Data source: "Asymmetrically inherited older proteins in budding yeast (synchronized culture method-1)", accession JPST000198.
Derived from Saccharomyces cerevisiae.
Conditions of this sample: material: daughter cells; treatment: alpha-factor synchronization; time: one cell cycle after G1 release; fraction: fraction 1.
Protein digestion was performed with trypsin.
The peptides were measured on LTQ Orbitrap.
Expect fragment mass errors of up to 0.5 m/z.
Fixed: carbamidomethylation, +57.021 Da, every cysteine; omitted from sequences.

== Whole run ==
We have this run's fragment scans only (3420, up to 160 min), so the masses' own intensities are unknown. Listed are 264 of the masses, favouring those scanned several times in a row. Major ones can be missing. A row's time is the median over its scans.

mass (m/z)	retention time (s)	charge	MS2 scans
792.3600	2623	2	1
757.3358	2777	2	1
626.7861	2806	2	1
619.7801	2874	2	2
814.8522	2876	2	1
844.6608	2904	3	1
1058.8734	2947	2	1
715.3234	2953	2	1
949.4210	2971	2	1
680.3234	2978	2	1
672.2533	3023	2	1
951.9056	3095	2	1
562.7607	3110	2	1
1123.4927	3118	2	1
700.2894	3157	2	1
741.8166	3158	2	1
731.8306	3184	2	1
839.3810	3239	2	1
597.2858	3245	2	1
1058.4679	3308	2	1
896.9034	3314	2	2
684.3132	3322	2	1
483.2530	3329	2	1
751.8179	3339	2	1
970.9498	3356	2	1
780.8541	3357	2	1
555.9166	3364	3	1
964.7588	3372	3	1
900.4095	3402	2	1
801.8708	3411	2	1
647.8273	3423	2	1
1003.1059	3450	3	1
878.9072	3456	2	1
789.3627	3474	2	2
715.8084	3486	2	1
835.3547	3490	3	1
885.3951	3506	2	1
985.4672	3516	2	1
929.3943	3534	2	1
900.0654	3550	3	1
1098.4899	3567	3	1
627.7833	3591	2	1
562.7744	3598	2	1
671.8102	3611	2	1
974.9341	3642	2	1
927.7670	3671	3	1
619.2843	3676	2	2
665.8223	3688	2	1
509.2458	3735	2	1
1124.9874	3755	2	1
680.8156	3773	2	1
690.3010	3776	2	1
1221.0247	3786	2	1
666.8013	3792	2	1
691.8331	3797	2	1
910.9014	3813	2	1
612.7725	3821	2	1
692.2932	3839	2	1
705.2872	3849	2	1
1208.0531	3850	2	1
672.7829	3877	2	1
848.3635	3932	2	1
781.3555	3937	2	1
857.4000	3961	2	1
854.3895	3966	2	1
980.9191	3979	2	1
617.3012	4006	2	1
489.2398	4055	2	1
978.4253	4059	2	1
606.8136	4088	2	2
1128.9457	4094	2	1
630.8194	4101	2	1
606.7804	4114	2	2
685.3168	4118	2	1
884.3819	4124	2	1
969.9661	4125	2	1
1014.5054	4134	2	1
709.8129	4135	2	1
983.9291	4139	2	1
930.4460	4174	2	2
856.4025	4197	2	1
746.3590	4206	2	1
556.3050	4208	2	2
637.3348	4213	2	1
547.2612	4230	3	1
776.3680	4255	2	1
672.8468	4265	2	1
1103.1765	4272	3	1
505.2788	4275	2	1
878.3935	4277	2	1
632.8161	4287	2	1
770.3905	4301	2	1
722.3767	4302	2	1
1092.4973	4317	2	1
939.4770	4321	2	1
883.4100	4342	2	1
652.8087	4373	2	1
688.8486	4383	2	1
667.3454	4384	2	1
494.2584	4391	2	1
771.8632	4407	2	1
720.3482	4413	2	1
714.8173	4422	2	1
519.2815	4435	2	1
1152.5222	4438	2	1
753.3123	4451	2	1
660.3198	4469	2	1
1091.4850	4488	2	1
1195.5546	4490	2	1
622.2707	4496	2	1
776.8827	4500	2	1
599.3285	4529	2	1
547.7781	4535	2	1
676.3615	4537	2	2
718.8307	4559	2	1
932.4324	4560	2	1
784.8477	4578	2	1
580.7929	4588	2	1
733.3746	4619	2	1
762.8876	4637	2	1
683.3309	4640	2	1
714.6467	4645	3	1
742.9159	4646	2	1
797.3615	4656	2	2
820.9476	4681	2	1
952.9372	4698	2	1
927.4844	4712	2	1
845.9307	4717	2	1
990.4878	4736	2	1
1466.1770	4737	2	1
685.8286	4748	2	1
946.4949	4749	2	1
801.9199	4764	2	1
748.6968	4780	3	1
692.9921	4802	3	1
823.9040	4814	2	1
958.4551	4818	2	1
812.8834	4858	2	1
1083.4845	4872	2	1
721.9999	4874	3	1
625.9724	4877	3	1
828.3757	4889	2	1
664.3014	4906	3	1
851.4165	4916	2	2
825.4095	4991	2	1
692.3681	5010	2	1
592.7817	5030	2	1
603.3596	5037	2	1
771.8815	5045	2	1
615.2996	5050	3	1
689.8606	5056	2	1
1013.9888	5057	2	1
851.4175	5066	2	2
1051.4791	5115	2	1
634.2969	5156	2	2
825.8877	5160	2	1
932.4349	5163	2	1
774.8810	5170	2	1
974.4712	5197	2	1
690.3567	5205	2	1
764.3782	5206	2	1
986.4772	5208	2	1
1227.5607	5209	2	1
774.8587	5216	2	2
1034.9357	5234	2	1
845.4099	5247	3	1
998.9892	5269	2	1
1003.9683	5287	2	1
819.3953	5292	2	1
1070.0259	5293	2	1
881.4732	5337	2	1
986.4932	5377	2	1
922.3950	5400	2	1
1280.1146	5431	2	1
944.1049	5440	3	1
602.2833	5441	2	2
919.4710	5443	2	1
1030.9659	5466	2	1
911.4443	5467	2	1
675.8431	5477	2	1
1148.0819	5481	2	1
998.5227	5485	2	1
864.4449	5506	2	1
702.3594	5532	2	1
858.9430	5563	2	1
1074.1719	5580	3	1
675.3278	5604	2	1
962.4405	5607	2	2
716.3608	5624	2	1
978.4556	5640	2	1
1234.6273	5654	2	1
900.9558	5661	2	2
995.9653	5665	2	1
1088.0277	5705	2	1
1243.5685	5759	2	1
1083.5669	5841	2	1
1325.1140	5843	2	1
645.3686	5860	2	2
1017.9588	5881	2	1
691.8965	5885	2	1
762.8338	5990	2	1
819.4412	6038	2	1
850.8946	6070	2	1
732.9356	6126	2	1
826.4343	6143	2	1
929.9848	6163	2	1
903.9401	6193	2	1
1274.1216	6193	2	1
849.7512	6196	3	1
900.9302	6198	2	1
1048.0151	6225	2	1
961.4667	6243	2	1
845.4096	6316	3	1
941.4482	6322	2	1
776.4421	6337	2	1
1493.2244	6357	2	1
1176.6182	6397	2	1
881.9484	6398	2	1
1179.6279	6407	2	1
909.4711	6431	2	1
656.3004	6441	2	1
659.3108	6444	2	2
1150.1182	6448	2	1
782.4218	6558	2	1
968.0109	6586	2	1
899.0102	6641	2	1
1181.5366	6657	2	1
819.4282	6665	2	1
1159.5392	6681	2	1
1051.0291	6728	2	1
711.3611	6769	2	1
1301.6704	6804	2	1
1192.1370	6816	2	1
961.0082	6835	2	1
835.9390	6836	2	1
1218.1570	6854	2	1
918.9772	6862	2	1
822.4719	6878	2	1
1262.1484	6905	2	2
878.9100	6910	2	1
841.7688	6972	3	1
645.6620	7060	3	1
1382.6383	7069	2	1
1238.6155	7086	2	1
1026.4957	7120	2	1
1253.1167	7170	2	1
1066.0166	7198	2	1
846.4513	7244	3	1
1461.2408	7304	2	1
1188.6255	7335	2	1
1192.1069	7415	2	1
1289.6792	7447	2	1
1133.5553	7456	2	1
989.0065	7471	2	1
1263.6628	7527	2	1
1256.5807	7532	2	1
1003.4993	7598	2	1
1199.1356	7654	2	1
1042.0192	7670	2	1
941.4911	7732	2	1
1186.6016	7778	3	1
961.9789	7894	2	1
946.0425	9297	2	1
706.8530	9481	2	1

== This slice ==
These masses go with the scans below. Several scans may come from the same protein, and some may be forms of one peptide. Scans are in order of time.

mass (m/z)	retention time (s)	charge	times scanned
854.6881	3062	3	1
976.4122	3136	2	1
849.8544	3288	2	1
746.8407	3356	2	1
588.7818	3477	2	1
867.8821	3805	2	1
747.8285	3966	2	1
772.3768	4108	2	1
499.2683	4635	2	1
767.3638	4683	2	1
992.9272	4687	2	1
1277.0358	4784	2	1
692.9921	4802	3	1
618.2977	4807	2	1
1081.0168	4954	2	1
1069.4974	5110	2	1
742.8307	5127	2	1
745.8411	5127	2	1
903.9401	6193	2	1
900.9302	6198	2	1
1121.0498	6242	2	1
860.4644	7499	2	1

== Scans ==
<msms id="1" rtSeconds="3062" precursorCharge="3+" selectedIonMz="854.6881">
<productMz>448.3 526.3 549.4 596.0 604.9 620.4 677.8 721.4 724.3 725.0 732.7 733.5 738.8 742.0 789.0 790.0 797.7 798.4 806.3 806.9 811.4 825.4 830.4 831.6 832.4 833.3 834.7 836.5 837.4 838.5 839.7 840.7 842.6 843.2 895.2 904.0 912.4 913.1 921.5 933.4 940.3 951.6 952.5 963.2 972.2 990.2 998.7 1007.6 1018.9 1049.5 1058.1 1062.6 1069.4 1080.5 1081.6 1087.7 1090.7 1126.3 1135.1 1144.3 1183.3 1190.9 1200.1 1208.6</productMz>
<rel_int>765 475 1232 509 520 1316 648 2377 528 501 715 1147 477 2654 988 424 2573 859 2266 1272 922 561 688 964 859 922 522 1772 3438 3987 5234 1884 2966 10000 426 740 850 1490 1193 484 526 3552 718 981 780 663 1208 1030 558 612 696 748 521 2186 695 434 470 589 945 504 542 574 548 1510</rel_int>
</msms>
Annotation: y4 at 448.3; b4 at 526.3; y5 at 549.4; y11++ at 604.9; y6 at 620.4; b12++ at 677.8; y7 at 721.4; b13++ at 742.0; b14++ at 806.3; b7 at 825.4; b16-H2O++ or a8 at 912.4; b16++ at 921.5; b8 at 940.3; y9 at 951.6; y9 M+1 at 952.5; b17-H2O++ at 963.2; b17++ at 972.2; b18++ at 1007.6; b19++ at 1058.1; y10-H2O at 1062.6; b9 at 1069.4; y10 at 1080.5; y10 M+1 at 1081.6; y20++ at 1087.7; b21-H2O++ or y21-H2O++ at 1135.1; y11 at 1208.6
Best match: DCLHPSDDENGNQETETATTAEK (confidence 99%)
Source protein: GID complex subunit 9 (FYV10, P40492)

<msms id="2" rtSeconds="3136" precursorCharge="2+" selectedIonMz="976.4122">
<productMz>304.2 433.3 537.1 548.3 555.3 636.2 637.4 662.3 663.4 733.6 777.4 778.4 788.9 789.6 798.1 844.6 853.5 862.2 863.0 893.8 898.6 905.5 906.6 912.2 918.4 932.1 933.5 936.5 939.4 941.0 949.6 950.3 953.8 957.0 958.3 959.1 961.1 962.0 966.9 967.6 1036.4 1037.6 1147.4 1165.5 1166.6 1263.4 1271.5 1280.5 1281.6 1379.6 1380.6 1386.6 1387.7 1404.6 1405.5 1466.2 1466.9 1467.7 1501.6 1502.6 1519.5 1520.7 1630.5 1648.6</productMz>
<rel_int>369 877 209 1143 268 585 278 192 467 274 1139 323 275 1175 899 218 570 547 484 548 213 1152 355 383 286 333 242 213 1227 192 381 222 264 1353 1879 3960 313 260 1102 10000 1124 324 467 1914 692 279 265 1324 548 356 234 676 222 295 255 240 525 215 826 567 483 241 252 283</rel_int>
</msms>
Annotation: y2 at 304.2; y3 at 433.3; y4 at 548.3; b5-H2O at 555.3; y5 at 663.4; y6 at 777.4; y6 M+1 at 778.4; y13++ at 798.1; y7 at 905.5; y7 M+1 at 906.6; prec-H2O++ at 967.6; y8 at 1036.4; y8 M+1 at 1037.6; y9-H2O at 1147.4; y9 at 1165.5; y9 M+1 at 1166.6; b11-H2O at 1271.5; y10 at 1280.5; y10 M+1 at 1281.6; y11 at 1379.6; y11 M+1 at 1380.6; b12-H2O at 1386.6; b12 at 1404.6; b12 M+1 at 1405.5; b13-H2O at 1501.6; b13 at 1519.5; b13 M+1 at 1520.7; b14 at 1648.6
Best match: EVEQSVDEMKNDDEER (confidence 99%)
Source protein: Protein ZDS1 (ZDS1, P50111)

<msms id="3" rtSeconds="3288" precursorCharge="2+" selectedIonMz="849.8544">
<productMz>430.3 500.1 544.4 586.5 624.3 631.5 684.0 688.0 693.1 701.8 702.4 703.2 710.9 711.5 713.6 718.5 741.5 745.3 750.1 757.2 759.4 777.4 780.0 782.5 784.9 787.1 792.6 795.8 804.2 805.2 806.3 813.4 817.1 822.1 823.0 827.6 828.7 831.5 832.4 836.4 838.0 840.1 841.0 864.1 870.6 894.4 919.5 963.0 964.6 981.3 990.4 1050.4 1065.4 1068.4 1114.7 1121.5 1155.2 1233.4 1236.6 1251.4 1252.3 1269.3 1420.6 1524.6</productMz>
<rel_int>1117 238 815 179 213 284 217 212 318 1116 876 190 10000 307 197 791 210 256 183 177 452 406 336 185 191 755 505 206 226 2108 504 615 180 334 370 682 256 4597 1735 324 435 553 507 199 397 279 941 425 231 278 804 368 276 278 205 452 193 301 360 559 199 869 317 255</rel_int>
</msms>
Annotation: y4 at 430.3; y5 at 544.4; y6 at 631.5; y14-H2O++ at 701.8; y14++ at 710.9; y7 at 718.5; y15++ at 792.6; y8 at 805.2; y8 M+1 at 806.3; b8 at 894.4; y9 at 919.5; b9 at 981.3; y10 at 990.4; b10-H2O at 1050.4; b10 at 1068.4; y11 at 1121.5; y12 at 1236.6; b12-H2O at 1251.4; b12-H2O M+1 at 1252.3; b12 at 1269.3; b15 at 1524.6
Best match: DYPSDMANSSSNPASR (confidence 99%)
Source protein: Heme-responsive zinc finger transcription factor HAP1 (HAP1, P0CE41)

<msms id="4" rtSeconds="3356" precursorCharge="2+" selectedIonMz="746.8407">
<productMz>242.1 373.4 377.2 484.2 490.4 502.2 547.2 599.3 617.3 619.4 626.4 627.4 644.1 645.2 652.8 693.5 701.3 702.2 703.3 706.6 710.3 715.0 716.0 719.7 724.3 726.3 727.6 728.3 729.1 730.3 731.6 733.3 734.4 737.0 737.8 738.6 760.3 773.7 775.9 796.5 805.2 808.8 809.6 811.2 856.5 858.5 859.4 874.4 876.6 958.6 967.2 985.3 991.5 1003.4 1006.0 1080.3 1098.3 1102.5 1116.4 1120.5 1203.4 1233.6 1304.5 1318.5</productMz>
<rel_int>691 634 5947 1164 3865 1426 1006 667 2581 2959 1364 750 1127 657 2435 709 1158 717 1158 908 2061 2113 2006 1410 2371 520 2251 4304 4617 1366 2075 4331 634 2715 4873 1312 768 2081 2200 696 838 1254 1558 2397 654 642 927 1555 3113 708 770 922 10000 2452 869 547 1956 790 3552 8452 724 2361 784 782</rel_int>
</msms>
Annotation: b3-H2O at 242.1; b4 at 373.4; y3 at 377.2; b5-H2O at 484.2; y4 at 490.4; b5 at 502.2; b6-H2O at 599.3; b6 at 617.3; y5 at 619.4; y11++ at 652.8; b7-NH3 at 728.3; prec-H2O++ at 737.8; b8-H2O at 856.5; y7-H2O at 858.5; y7-NH3 at 859.4; b8 at 874.4; y7 at 876.6; y8 at 991.5; b9 at 1003.4; y9-H2O at 1102.5; y9 at 1120.5; y10 at 1233.6; y11 at 1304.5; b12 at 1318.5
Best match: TSALEDQEEISDR (confidence 99%)
Source protein: Protein BNI1 (BNI1, P41832)

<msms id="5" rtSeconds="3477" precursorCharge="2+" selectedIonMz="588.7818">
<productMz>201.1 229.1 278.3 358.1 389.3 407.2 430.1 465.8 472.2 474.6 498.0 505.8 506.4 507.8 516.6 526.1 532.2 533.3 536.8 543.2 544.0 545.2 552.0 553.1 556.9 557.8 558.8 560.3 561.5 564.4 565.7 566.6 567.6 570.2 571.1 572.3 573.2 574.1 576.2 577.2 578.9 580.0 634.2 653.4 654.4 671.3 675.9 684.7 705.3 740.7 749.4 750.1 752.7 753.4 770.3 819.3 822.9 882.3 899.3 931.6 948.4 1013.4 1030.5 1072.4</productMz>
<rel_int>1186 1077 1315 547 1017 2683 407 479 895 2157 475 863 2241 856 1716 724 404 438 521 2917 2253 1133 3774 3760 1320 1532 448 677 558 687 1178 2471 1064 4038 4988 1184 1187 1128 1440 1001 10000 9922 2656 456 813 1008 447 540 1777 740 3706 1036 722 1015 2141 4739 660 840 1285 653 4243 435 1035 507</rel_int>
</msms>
Annotation: a2 at 201.1; b2 at 229.1; y2 at 278.3; b3 at 358.1; y3 at 407.2; y8-H2O++ at 465.8; b4 at 472.2; b5-NH3 at 526.1; b5 at 543.2; y5 at 634.2; b6-H2O at 653.4; b6 at 671.3; y6 at 705.3; b7-NH3 at 753.4; b7 at 770.3; y7 at 819.3; b8-NH3 at 882.3; b8 at 899.3; y8 at 948.4; b9-NH3 at 1013.4; b9 at 1030.5
Best match: DLENAQVEMK (confidence 99%)
Source protein: Structural maintenance of chromosomes protein 1 (SMC1, P32908)

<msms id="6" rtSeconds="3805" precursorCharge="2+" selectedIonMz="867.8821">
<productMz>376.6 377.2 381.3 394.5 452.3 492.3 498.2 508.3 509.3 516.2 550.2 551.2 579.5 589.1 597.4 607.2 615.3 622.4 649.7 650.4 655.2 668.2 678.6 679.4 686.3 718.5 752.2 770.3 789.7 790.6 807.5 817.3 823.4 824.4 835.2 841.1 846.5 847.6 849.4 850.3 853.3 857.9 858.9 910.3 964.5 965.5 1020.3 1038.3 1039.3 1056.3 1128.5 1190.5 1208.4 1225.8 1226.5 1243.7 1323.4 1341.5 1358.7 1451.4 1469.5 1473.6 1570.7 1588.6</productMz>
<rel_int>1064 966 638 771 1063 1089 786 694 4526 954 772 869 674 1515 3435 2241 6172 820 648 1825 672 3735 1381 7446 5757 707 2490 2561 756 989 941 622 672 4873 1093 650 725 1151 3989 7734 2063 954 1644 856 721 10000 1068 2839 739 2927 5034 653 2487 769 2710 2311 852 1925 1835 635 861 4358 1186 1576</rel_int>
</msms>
Annotation: y3-NH3 or b3 at 377.2; y4-NH3 or b4 at 492.3; y4 at 509.3; b5-H2O at 589.1; b5 at 607.2; y5 at 622.4; y6 at 679.4; b6-H2O at 752.2; b6 at 770.3; y7 at 807.5; y14++ at 817.3; y8-H2O at 846.5; b7-H2O at 853.3; prec-H2O++ at 858.9; b8-H2O at 910.3; y9 at 965.5; b9-H2O at 1038.3; b9 at 1056.3; y10 at 1128.5; b11-H2O at 1208.4; b11 at 1226.5; y11 at 1243.7; b12-H2O at 1323.4; b12 at 1341.5; y12 at 1358.7; b13 at 1469.5; y13 at 1473.6
Best match: TCDDDYTGQGIDQLK[Label:13C(6)] (confidence 99%)
Source protein: Thymidylate synthase (CDC21, P06785)

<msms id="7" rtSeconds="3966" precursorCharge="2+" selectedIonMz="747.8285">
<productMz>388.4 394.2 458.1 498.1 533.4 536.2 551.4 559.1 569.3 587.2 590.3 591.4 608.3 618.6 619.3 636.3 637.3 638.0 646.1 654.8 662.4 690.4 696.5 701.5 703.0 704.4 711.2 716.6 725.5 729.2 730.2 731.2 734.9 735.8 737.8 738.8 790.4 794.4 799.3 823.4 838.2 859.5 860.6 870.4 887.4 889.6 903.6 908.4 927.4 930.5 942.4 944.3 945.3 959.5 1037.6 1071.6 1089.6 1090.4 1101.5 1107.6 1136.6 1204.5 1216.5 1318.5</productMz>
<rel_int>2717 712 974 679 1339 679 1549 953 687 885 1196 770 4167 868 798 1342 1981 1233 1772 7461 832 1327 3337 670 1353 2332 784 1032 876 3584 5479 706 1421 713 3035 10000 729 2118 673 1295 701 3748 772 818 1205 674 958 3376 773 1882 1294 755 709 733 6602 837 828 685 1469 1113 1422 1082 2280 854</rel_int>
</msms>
Annotation: y4 at 388.4; b5 at 458.1; y5-H2O at 533.4; y5 at 551.4; b6-H2O at 569.3; b6 at 587.2; y6-H2O at 590.3; y6 at 608.3; y12++ at 654.8; y13++ at 690.4; b7 at 701.5; prec-H2O++ at 738.8; y7 at 794.4; b8-NH3 at 870.4; b8 at 887.4; y8 at 908.4; b9-NH3 at 927.4; b9 at 944.3; y9 at 1037.6; b10 at 1107.6; y10 at 1136.6
Best match: DAN[Deamidated]GVENWGYGPSK (confidence 95%)
Source protein: Multisubstrate pseudouridine synthase 7 (PUS7, Q08647)

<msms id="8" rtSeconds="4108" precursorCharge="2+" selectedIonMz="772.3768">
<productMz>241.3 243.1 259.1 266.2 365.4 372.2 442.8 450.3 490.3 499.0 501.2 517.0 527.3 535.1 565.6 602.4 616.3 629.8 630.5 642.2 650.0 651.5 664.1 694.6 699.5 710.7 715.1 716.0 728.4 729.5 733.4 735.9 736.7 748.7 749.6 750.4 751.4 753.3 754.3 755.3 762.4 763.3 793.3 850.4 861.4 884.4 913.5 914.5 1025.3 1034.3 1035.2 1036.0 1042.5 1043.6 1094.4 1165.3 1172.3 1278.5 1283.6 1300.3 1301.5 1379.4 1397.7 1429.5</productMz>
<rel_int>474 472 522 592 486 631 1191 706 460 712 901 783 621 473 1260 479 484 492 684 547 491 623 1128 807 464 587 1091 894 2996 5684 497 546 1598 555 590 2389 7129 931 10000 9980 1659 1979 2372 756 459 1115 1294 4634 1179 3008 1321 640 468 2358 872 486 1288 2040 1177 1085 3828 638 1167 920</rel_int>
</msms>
Annotation: b2 at 243.1; y2 at 266.2; b3 at 372.2; y4 at 450.3; b4 at 501.2; y5 at 565.6; a5 at 602.4; y11++ at 651.5; y6 at 694.6; y7-H2O at 733.4; y7 at 751.4; prec-H2O++ at 763.3; b6 at 793.3; b7 at 850.4; y8 at 914.5; y9 at 1043.6; b9 at 1094.4; b10 at 1165.3; b11 at 1278.5; y11-H2O at 1283.6; y11 at 1301.5
Best match: IEEEEYGEDAILK[Label:13C(6)] (confidence 99%)
Source protein: COX assembly mitochondrial protein 2 (CMC2, Q3E7A4)

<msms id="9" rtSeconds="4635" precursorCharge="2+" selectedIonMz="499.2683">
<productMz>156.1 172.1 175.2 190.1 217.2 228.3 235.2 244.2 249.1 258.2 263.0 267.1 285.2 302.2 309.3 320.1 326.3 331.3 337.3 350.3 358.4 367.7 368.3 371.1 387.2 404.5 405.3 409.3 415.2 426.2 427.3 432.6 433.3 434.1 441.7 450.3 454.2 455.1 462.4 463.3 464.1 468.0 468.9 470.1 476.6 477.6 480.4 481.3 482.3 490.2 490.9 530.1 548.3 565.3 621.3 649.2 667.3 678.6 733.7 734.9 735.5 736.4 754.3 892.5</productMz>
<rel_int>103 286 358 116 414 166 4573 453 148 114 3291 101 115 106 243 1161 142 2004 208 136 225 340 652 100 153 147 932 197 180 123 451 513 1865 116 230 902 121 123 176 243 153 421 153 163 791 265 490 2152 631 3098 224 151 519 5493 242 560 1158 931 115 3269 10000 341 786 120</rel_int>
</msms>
Annotation: a2 at 235.2; b2 at 263.0; b3 at 320.1; y3 at 337.3; y7++ at 368.3; a4 at 405.3; b4 at 433.3; b4 M+1 at 434.1; y8++ at 441.7; y4 at 450.3; prec-H2O++ at 490.2; y5 at 565.3; y6 at 678.6; y7 at 735.5; y7 M+1 at 736.4
Best match: DFGIDLSPK[Label:13C(6)] (confidence 99%)
Source protein: Rab proteins geranylgeranyltransferase component A (MRS6, P32864)

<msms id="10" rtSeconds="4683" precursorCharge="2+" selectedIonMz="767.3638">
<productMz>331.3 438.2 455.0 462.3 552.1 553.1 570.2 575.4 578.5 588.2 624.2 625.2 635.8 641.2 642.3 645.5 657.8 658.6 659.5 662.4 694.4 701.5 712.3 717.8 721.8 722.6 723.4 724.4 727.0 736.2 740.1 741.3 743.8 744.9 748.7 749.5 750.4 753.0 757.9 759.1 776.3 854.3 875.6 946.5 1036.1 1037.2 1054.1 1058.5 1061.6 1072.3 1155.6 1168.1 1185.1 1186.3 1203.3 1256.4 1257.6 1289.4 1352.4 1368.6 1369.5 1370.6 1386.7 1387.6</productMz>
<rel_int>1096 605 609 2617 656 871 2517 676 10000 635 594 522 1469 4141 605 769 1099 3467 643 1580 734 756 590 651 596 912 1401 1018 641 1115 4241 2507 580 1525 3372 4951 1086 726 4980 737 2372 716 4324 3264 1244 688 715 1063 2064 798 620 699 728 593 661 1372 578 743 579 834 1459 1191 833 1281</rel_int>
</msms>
Annotation: y3 at 331.3; y8++ at 438.2; b4-H2O at 455.0; y4 at 462.3; b5-H2O at 570.2; y5 at 575.4; b6-H2O at 641.2; y6 at 662.4; prec-H2O++ at 757.9; y7 at 776.3; b8-H2O at 854.3; y8 at 875.6; y9 at 946.5; y10 at 1061.6; b11 at 1203.3; b12-NH3 at 1257.6; b13-H2O at 1369.5; y13-H2O at 1386.7; b13 at 1387.6
Best match: EDNNDAVNSIMALK (confidence 99%)
Source protein: Proteasome component ECM29 (ECM29, P38737)

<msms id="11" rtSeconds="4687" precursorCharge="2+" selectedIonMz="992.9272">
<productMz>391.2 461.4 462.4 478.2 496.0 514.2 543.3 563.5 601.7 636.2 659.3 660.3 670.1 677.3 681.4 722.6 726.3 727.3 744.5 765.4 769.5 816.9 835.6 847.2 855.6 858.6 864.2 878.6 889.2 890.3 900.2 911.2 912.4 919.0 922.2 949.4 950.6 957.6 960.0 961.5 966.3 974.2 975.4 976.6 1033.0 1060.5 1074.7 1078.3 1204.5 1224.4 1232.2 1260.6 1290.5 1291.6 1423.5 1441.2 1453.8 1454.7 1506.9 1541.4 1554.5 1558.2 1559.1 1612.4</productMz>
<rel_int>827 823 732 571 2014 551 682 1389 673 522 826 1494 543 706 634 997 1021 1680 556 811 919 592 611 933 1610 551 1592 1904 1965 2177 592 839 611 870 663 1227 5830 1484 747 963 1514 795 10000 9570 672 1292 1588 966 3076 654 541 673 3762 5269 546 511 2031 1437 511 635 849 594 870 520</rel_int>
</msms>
Annotation: y3 at 391.2; b5-H2O at 514.2; y5 at 563.5; b6-H2O at 677.3; y6 at 726.3; y12++ at 727.3; y15++ at 864.2; b8 at 911.2; b8 M+1 at 912.4; y9 at 1074.7; b10-H2O at 1078.3; y11 at 1290.5; y12 at 1453.8; y12 M+1 at 1454.7
Best match: EEDGTYSENAYYTAIMK (confidence 99%)
Source protein: Multisubstrate pseudouridine synthase 7 (PUS7, Q08647)

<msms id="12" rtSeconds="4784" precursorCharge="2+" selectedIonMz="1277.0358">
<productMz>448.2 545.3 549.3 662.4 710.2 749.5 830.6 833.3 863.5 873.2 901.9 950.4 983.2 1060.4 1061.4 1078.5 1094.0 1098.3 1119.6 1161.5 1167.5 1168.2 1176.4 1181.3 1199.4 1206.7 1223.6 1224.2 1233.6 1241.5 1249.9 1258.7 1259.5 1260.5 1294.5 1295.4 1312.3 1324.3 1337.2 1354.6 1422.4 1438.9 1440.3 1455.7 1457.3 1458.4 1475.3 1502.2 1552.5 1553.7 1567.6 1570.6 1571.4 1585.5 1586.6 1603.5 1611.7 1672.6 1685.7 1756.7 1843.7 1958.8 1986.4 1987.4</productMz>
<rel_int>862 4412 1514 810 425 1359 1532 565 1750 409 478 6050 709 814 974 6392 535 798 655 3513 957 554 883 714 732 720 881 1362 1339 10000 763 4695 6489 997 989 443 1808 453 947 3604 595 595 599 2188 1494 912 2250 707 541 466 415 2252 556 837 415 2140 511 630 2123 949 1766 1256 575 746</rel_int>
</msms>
Annotation: y4 at 448.2; y5 at 549.3; y6 at 662.4; b6 at 710.2; y7 at 749.5; y8 at 863.5; y9 at 950.4; b9 at 983.2; y10-H2O at 1060.4; y10-NH3 at 1061.4; y10 at 1078.5; y20-H2O++ at 1094.0; b10 at 1098.3; y21-H2O++ at 1167.5; y21++ at 1176.4; b11-H2O at 1181.3; b11 at 1199.4; y11-H2O at 1223.6; y22++ at 1233.6; y11 at 1241.5; b12-H2O at 1294.5; b12 at 1312.3; y12 at 1354.6; y13 at 1455.7; b13 at 1475.3; y14-H2O at 1552.5; y14 at 1570.6; b14-H2O at 1585.5; b14 at 1603.5; b15-H2O at 1672.6; y15 at 1685.7; y16 at 1756.7; y17 at 1843.7; y18 at 1958.8
Best match: SNFMDDSADDTLYQSNSLTSADR (confidence 99%)
Source protein: LAS seventeen-binding protein 5 (LSB5, P25369)

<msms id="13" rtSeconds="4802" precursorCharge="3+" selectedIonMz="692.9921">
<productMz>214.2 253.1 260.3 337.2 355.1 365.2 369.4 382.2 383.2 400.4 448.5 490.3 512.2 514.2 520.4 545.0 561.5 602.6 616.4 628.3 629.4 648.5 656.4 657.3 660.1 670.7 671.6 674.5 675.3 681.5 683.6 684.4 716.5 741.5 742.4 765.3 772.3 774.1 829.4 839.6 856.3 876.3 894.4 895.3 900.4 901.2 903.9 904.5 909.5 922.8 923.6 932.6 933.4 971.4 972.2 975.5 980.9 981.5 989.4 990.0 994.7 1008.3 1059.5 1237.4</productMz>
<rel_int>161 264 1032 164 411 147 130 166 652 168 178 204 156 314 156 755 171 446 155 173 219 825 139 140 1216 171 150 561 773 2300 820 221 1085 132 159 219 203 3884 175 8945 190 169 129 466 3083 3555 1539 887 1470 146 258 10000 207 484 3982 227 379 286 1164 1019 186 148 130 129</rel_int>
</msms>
Annotation: b3-H2O at 253.1; y2 at 260.3; b4-NH3 at 383.2; b5-NH3 at 514.2; y9++ at 545.0; y10++ at 602.6; b6-NH3 at 629.4; y11++ at 660.1; y12++ at 716.5; y13++ at 774.1; y14++ at 839.6; b16-H2O++ at 900.4; y15++ at 903.9; b16++ at 909.5; y16-H2O++ at 923.6; y16++ at 932.6; b9-H2O at 971.4; y8 at 975.5; b9 or y17++ at 989.4
Best match: VNGEMDIDDIEDDKLDLK (confidence 99%)
Source protein: Nuclear cap-binding protein complex subunit 1 (STO1, P34160)

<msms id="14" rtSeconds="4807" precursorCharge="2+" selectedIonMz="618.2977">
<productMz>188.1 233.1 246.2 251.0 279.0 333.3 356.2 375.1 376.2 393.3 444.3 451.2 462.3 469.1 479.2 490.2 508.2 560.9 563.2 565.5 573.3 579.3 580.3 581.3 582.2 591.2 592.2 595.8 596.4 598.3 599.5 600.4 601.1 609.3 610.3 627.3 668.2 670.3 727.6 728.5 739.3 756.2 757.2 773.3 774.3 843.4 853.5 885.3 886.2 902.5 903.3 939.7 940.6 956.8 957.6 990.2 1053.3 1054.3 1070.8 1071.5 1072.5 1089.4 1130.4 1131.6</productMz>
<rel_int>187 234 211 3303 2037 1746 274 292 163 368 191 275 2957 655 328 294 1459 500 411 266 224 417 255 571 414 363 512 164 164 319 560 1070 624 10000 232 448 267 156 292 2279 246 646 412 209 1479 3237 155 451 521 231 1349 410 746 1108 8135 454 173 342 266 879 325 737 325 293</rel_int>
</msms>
Annotation: a2 at 251.0; b2 at 279.0; b3-H2O at 375.1; b3 at 393.3; b4-H2O at 490.2; b4 at 508.2; y9++ at 560.9; y5-NH3 at 598.3; prec-H2O++ at 609.3; y6 at 728.5; y7 at 843.4; y8-H2O at 939.7; y8-NH3 at 940.6; y8 at 957.6
Best match: DYNDLFESVK[Label:13C(6)] (confidence 55%)
Source protein: Nuclear migration protein NUM1 (NUM1, Q00402), if the peptide is right

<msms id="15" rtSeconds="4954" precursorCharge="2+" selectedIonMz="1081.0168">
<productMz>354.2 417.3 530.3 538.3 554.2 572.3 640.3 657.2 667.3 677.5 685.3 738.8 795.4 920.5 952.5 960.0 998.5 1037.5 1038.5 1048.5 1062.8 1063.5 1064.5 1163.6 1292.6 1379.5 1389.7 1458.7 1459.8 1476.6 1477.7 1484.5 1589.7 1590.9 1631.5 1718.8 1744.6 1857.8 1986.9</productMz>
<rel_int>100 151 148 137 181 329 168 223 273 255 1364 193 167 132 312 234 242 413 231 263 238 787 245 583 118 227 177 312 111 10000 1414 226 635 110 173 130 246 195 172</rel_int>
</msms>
Annotation: y3 at 417.3; y4 at 530.3; b5-H2O at 554.2; b5 at 572.3; a6 at 657.2; b6-H2O at 667.3; y5 at 677.5; b6 at 685.3; y7 at 920.5; y16++ at 960.0; b9 at 998.5; y8 at 1048.5; y9 at 1163.6; y11 at 1379.5; y12-H2O at 1458.7; y12 at 1476.6; y12 M+1 at 1477.7; b13 at 1484.5; y13 at 1589.7; y13 M+1 at 1590.9; b15 at 1744.6; b16 at 1857.8; b17 at 1986.9
Best match: LEAEEIPSEDQNEFLLER (confidence 99%)
Source protein: Fatty acid synthase subunit alpha (FAS2, P19097)

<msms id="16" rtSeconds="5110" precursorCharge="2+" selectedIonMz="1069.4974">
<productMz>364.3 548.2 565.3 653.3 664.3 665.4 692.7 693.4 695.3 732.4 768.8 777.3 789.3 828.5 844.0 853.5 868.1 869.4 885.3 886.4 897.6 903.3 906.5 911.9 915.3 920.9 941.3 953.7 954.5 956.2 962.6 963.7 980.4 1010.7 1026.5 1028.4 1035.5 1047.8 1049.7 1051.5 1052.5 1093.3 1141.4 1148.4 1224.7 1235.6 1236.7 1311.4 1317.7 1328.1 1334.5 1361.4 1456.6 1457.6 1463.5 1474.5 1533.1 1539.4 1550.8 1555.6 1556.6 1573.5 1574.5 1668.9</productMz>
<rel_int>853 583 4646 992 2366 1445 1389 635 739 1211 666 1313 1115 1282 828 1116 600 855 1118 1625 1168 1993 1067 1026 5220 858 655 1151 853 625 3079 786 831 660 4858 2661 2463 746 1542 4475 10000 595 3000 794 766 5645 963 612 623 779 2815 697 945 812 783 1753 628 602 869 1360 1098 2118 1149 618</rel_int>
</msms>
Annotation: y3 at 364.3; y5-NH3 at 548.2; y5 at 565.3; y6 at 664.3; y13++ at 732.4; y7 at 777.3; b9-H2O at 885.3; b9-NH3 at 886.4; b9 at 903.3; y8 at 906.5; y17++ at 911.9; y18++ at 962.6; y9 at 1035.5; y10 at 1148.4; y11 at 1235.6; y11 M+1 at 1236.7; y12-NH3 at 1317.7; y12 at 1334.5; b13 at 1361.4; b14-H2O at 1456.6; y13 at 1463.5; b14 at 1474.5; y14 at 1550.8; b15-H2O at 1555.6; b15 at 1573.5; b15 M+1 at 1574.5
Best match: DVTTGNSEVSLEEIVSNGCK (confidence 99%)
Source protein: Multisubstrate pseudouridine synthase 7 (PUS7, Q08647)

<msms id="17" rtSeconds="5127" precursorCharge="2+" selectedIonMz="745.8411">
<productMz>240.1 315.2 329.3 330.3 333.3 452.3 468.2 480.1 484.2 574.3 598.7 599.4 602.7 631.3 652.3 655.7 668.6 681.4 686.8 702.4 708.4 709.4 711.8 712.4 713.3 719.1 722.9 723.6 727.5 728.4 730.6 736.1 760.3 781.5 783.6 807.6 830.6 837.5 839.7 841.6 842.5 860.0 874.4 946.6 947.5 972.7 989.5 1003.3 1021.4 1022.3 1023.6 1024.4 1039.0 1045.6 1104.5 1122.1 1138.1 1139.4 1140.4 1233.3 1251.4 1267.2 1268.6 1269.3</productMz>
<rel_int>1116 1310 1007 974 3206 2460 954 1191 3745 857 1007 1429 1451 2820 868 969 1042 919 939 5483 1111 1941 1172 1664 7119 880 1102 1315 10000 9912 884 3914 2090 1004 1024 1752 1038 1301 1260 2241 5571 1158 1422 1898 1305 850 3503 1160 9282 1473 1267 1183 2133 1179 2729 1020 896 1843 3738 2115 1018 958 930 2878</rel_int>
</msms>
Annotation: b2-H2O at 240.1; y4 at 452.3; b4-H2O at 484.2; y5 at 599.4; b5-H2O at 631.3; y11++ at 681.4; y6 at 713.3; b6-H2O at 760.3; y7 at 842.5; b7-H2O at 874.4; y8 at 989.5; b8-H2O at 1021.4; y9 at 1104.5
Best match: EQEDFENFLEGK[Label:13C(6)] (confidence 99%)
Source protein: Uncharacterized protein MRP8 (MRP8, P35719)

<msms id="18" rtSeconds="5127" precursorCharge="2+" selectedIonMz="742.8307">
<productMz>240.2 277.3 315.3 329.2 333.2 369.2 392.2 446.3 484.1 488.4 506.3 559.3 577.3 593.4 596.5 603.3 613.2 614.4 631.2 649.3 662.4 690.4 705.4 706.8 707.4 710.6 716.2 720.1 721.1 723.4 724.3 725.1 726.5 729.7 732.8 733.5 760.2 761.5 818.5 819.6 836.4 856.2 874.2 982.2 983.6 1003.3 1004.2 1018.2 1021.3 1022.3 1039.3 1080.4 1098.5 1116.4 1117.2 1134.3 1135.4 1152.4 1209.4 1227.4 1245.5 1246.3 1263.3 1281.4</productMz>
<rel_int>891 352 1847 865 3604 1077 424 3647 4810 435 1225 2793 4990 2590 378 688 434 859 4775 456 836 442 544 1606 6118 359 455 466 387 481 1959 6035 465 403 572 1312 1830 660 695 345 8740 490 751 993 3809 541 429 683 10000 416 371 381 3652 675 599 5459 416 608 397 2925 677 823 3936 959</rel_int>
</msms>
Compared with scan 17, this peptide measures about 6.02 Da lighter. Shifted by that mass: scan 17's y4 to 446.3, y5 to 593.4, y6 to 707.4, y7 to 836.4, y8 to 983.6.
Annotation: b2-H2O at 240.2; y3-H2O at 315.3; y3 at 333.2; b3-H2O at 369.2; y4 at 446.3; y5 at 593.4; y10++ at 614.4; b5 at 649.3; y6-NH3 at 690.4; y6 at 707.4; b6-H2O at 760.2; y7-H2O at 818.5; y7-H2O M+1 at 819.6; y7 at 836.4; y8 at 983.6; b8-H2O at 1021.3; b8-H2O M+1 at 1022.3; b8 at 1039.3; y9 at 1098.5; b9 at 1152.4; y10 at 1227.4; b10 at 1281.4
Best match: EQEDFENFLEGK (confidence 99%)
Source protein: Uncharacterized protein MRP8 (MRP8, P35719)

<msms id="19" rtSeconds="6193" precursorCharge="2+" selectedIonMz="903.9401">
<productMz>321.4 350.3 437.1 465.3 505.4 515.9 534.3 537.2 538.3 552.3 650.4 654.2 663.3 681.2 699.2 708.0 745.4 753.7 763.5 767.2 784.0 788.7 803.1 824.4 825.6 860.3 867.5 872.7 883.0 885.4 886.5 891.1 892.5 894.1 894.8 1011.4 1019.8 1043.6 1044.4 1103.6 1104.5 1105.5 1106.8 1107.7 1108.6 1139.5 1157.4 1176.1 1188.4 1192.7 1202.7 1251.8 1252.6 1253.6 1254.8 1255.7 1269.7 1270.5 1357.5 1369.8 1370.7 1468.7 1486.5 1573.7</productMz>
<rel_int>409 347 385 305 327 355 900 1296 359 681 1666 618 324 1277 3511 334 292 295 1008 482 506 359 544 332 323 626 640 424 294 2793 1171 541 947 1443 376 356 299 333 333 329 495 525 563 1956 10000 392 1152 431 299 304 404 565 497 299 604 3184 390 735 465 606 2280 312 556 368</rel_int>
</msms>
Annotation: b4 at 437.1; b5-H2O at 534.3; b5 at 552.3; b6-H2O at 681.2; b6 at 699.2; y10 at 1108.6; y11 at 1255.7; y12 at 1370.7
Best match: SDAYDFPLEIISESSK[Label:13C(6)] (confidence 90%)
Source protein: COPII coat assembly protein SEC16 (SEC16, P48415)

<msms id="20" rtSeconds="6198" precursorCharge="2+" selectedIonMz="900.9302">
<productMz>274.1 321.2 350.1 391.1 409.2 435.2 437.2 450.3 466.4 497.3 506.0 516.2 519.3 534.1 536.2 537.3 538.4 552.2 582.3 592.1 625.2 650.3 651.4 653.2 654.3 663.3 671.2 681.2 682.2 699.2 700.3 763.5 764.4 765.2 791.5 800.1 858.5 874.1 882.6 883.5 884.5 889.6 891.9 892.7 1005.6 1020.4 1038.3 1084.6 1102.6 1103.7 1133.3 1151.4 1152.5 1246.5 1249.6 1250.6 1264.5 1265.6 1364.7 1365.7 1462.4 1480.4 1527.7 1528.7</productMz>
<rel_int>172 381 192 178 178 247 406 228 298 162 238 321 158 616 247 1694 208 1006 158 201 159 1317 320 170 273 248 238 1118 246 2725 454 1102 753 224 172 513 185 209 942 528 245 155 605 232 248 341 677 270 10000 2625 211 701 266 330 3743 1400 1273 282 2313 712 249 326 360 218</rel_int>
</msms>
Compared with scan 19, this peptide measures about 6.02 Da lighter. Recurring here: that scan's b4, b5 and b6. Moved by the same mass: that scan's y10 to 1102.6, y11 to 1249.6, y12 to 1364.7.
Annotation: b3 at 274.1; y3 at 321.2; b4 at 437.2; y4 at 450.3; b5-H2O at 534.1; y5 at 537.3; y5 M+1 at 538.4; b5 at 552.2; y6 at 650.3; y6 M+1 at 651.4; a6 at 671.2; b6-H2O at 681.2; b6-H2O M+1 at 682.2; b6 at 699.2; b6 M+1 at 700.3; y7 at 763.5; y14++ at 800.1; prec-H2O++ at 891.9; y9 at 1005.6; b9-H2O at 1020.4; b9 at 1038.3; y10-H2O at 1084.6; y10 at 1102.6; y10 M+1 at 1103.7; b10 at 1151.4; b10 M+1 at 1152.5; b11-H2O at 1246.5; y11 at 1249.6; y11 M+1 at 1250.6; b11 at 1264.5; b11 M+1 at 1265.6; y12 at 1364.7; y12 M+1 at 1365.7; y13 at 1527.7; y13 M+1 at 1528.7
Best match: SDAYDFPLEIISESSK (confidence 99%)
Source protein: COPII coat assembly protein SEC16 (SEC16, P48415)

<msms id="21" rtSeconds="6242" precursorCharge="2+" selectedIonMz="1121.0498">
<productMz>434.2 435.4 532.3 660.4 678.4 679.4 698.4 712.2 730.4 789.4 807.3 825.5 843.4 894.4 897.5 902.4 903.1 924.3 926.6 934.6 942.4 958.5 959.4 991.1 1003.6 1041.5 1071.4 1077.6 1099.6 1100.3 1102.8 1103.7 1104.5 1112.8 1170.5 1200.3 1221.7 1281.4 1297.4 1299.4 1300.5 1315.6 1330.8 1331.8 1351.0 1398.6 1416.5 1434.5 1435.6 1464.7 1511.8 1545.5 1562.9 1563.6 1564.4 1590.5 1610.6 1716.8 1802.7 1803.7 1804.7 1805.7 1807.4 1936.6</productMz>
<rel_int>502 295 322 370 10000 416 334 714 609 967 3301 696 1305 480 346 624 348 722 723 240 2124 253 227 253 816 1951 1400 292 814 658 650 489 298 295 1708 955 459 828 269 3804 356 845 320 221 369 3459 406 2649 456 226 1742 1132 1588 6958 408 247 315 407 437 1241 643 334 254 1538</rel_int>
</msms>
Annotation: b6-H2O at 712.2; b6 at 730.4; b7-H2O at 825.5; b7 at 843.4; b8-H2O at 924.3; y8 at 926.6; y16++ at 934.6; b8 at 942.4; y17++ at 991.1; y9 at 1041.5; b9 at 1071.4; y10 at 1170.5; b10 at 1200.3; y11-H2O at 1281.4; y11 at 1299.4; y11 M+1 at 1300.5; b11 at 1315.6; y12 at 1398.6; y13 at 1511.8; y14 at 1610.6
Best match: EMIQEVIVEEDLEPFEASK[Label:13C(6)] (confidence 99%)
Source protein: Fatty acid synthase subunit alpha (FAS2, P19097)

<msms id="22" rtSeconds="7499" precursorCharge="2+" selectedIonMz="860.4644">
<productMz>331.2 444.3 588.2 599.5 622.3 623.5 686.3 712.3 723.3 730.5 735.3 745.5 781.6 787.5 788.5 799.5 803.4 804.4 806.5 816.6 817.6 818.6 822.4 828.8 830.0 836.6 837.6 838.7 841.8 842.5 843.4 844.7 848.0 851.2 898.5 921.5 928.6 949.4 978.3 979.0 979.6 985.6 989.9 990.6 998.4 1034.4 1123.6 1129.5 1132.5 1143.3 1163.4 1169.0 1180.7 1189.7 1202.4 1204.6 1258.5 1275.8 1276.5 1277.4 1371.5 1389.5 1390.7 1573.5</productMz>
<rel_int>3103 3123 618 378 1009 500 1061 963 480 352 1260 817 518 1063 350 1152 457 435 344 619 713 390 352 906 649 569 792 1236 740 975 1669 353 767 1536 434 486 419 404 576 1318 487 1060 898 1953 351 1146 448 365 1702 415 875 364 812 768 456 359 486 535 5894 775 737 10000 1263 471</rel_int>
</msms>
Annotation: y3 at 331.2; y4 at 444.3; b5 at 588.2; y6 at 686.3; b6 at 735.3; y13++ at 745.5; y7 at 799.5; b7 at 822.4; prec-H2O++ at 851.2; y8 at 898.5; b8 at 921.5; y9 at 985.6; b9 at 1034.4; y10 at 1132.5; b10 at 1163.4; b11-H2O at 1258.5; b11 at 1276.5; b11 M+1 at 1277.4; b12 at 1389.5; b12 M+1 at 1390.7
Best match: DDPFLFSVLEIIPSK (confidence 99%)
Source protein: Elongation factor 1 alpha-like protein (HBS1, P32769)

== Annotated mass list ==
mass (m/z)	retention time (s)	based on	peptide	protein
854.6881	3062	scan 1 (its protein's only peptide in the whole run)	DCLHPSDDENGNQETETATTAEK	FYV10 (rests on one peptide)
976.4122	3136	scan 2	EVEQSVDEMKNDDEER	ZDS1
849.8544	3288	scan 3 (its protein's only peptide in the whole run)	DYPSDMANSSSNPASR	HAP1 (rests on one peptide)
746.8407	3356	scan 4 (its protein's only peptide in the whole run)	TSALEDQEEISDR	BNI1 (rests on one peptide)
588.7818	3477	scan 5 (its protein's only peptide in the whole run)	DLENAQVEMK	SMC1 (rests on one peptide)
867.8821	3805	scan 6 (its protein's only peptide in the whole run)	TCDDDYTGQGIDQLK[Label:13C(6)]	CDC21 (rests on one peptide)
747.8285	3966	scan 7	DAN[Deamidated]GVENWGYGPSK	PUS7
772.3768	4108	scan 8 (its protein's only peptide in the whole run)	IEEEEYGEDAILK[Label:13C(6)]	CMC2 (rests on one peptide)
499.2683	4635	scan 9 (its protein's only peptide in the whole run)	DFGIDLSPK[Label:13C(6)]	MRS6 (rests on one peptide)
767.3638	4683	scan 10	EDNNDAVNSIMALK	ECM29
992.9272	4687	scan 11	EEDGTYSENAYYTAIMK	PUS7
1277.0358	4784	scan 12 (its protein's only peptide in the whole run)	SNFMDDSADDTLYQSNSLTSADR	LSB5 (rests on one peptide)
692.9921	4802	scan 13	VNGEMDIDDIEDDKLDLK	STO1
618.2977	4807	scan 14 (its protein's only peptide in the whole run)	DYNDLFESVK[Label:13C(6)] (uncertain)	NUM1, if the peptide is right (rests on one peptide)
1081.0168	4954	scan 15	LEAEEIPSEDQNEFLLER	FAS2
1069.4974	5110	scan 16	DVTTGNSEVSLEEIVSNGCK	PUS7
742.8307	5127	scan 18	EQEDFENFLEGK	MRP8
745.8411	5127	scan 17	EQEDFENFLEGK[Label:13C(6)]	MRP8
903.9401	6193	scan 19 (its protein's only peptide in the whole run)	SDAYDFPLEIISESSK[Label:13C(6)]	SEC16 (rests on one peptide)
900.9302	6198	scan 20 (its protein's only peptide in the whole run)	SDAYDFPLEIISESSK	SEC16 (rests on one peptide)
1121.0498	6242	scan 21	EMIQEVIVEEDLEPFEASK[Label:13C(6)]	FAS2
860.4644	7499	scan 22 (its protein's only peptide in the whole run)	DDPFLFSVLEIIPSK	HBS1 (rests on one peptide)

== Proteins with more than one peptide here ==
- Scans 7, 11 and 16: 3 peptides of Multisubstrate pseudouridine synthase 7 (PUS7, Q08647). These scans cover residues 204-217, 313-332 and 425-441 of its 676 residues.
- Scans 15 and 21: 2 peptides of Fatty acid synthase subunit alpha (FAS2, P19097). These scans cover residues 1120-1138 and 1472-1489 of its 1887 residues.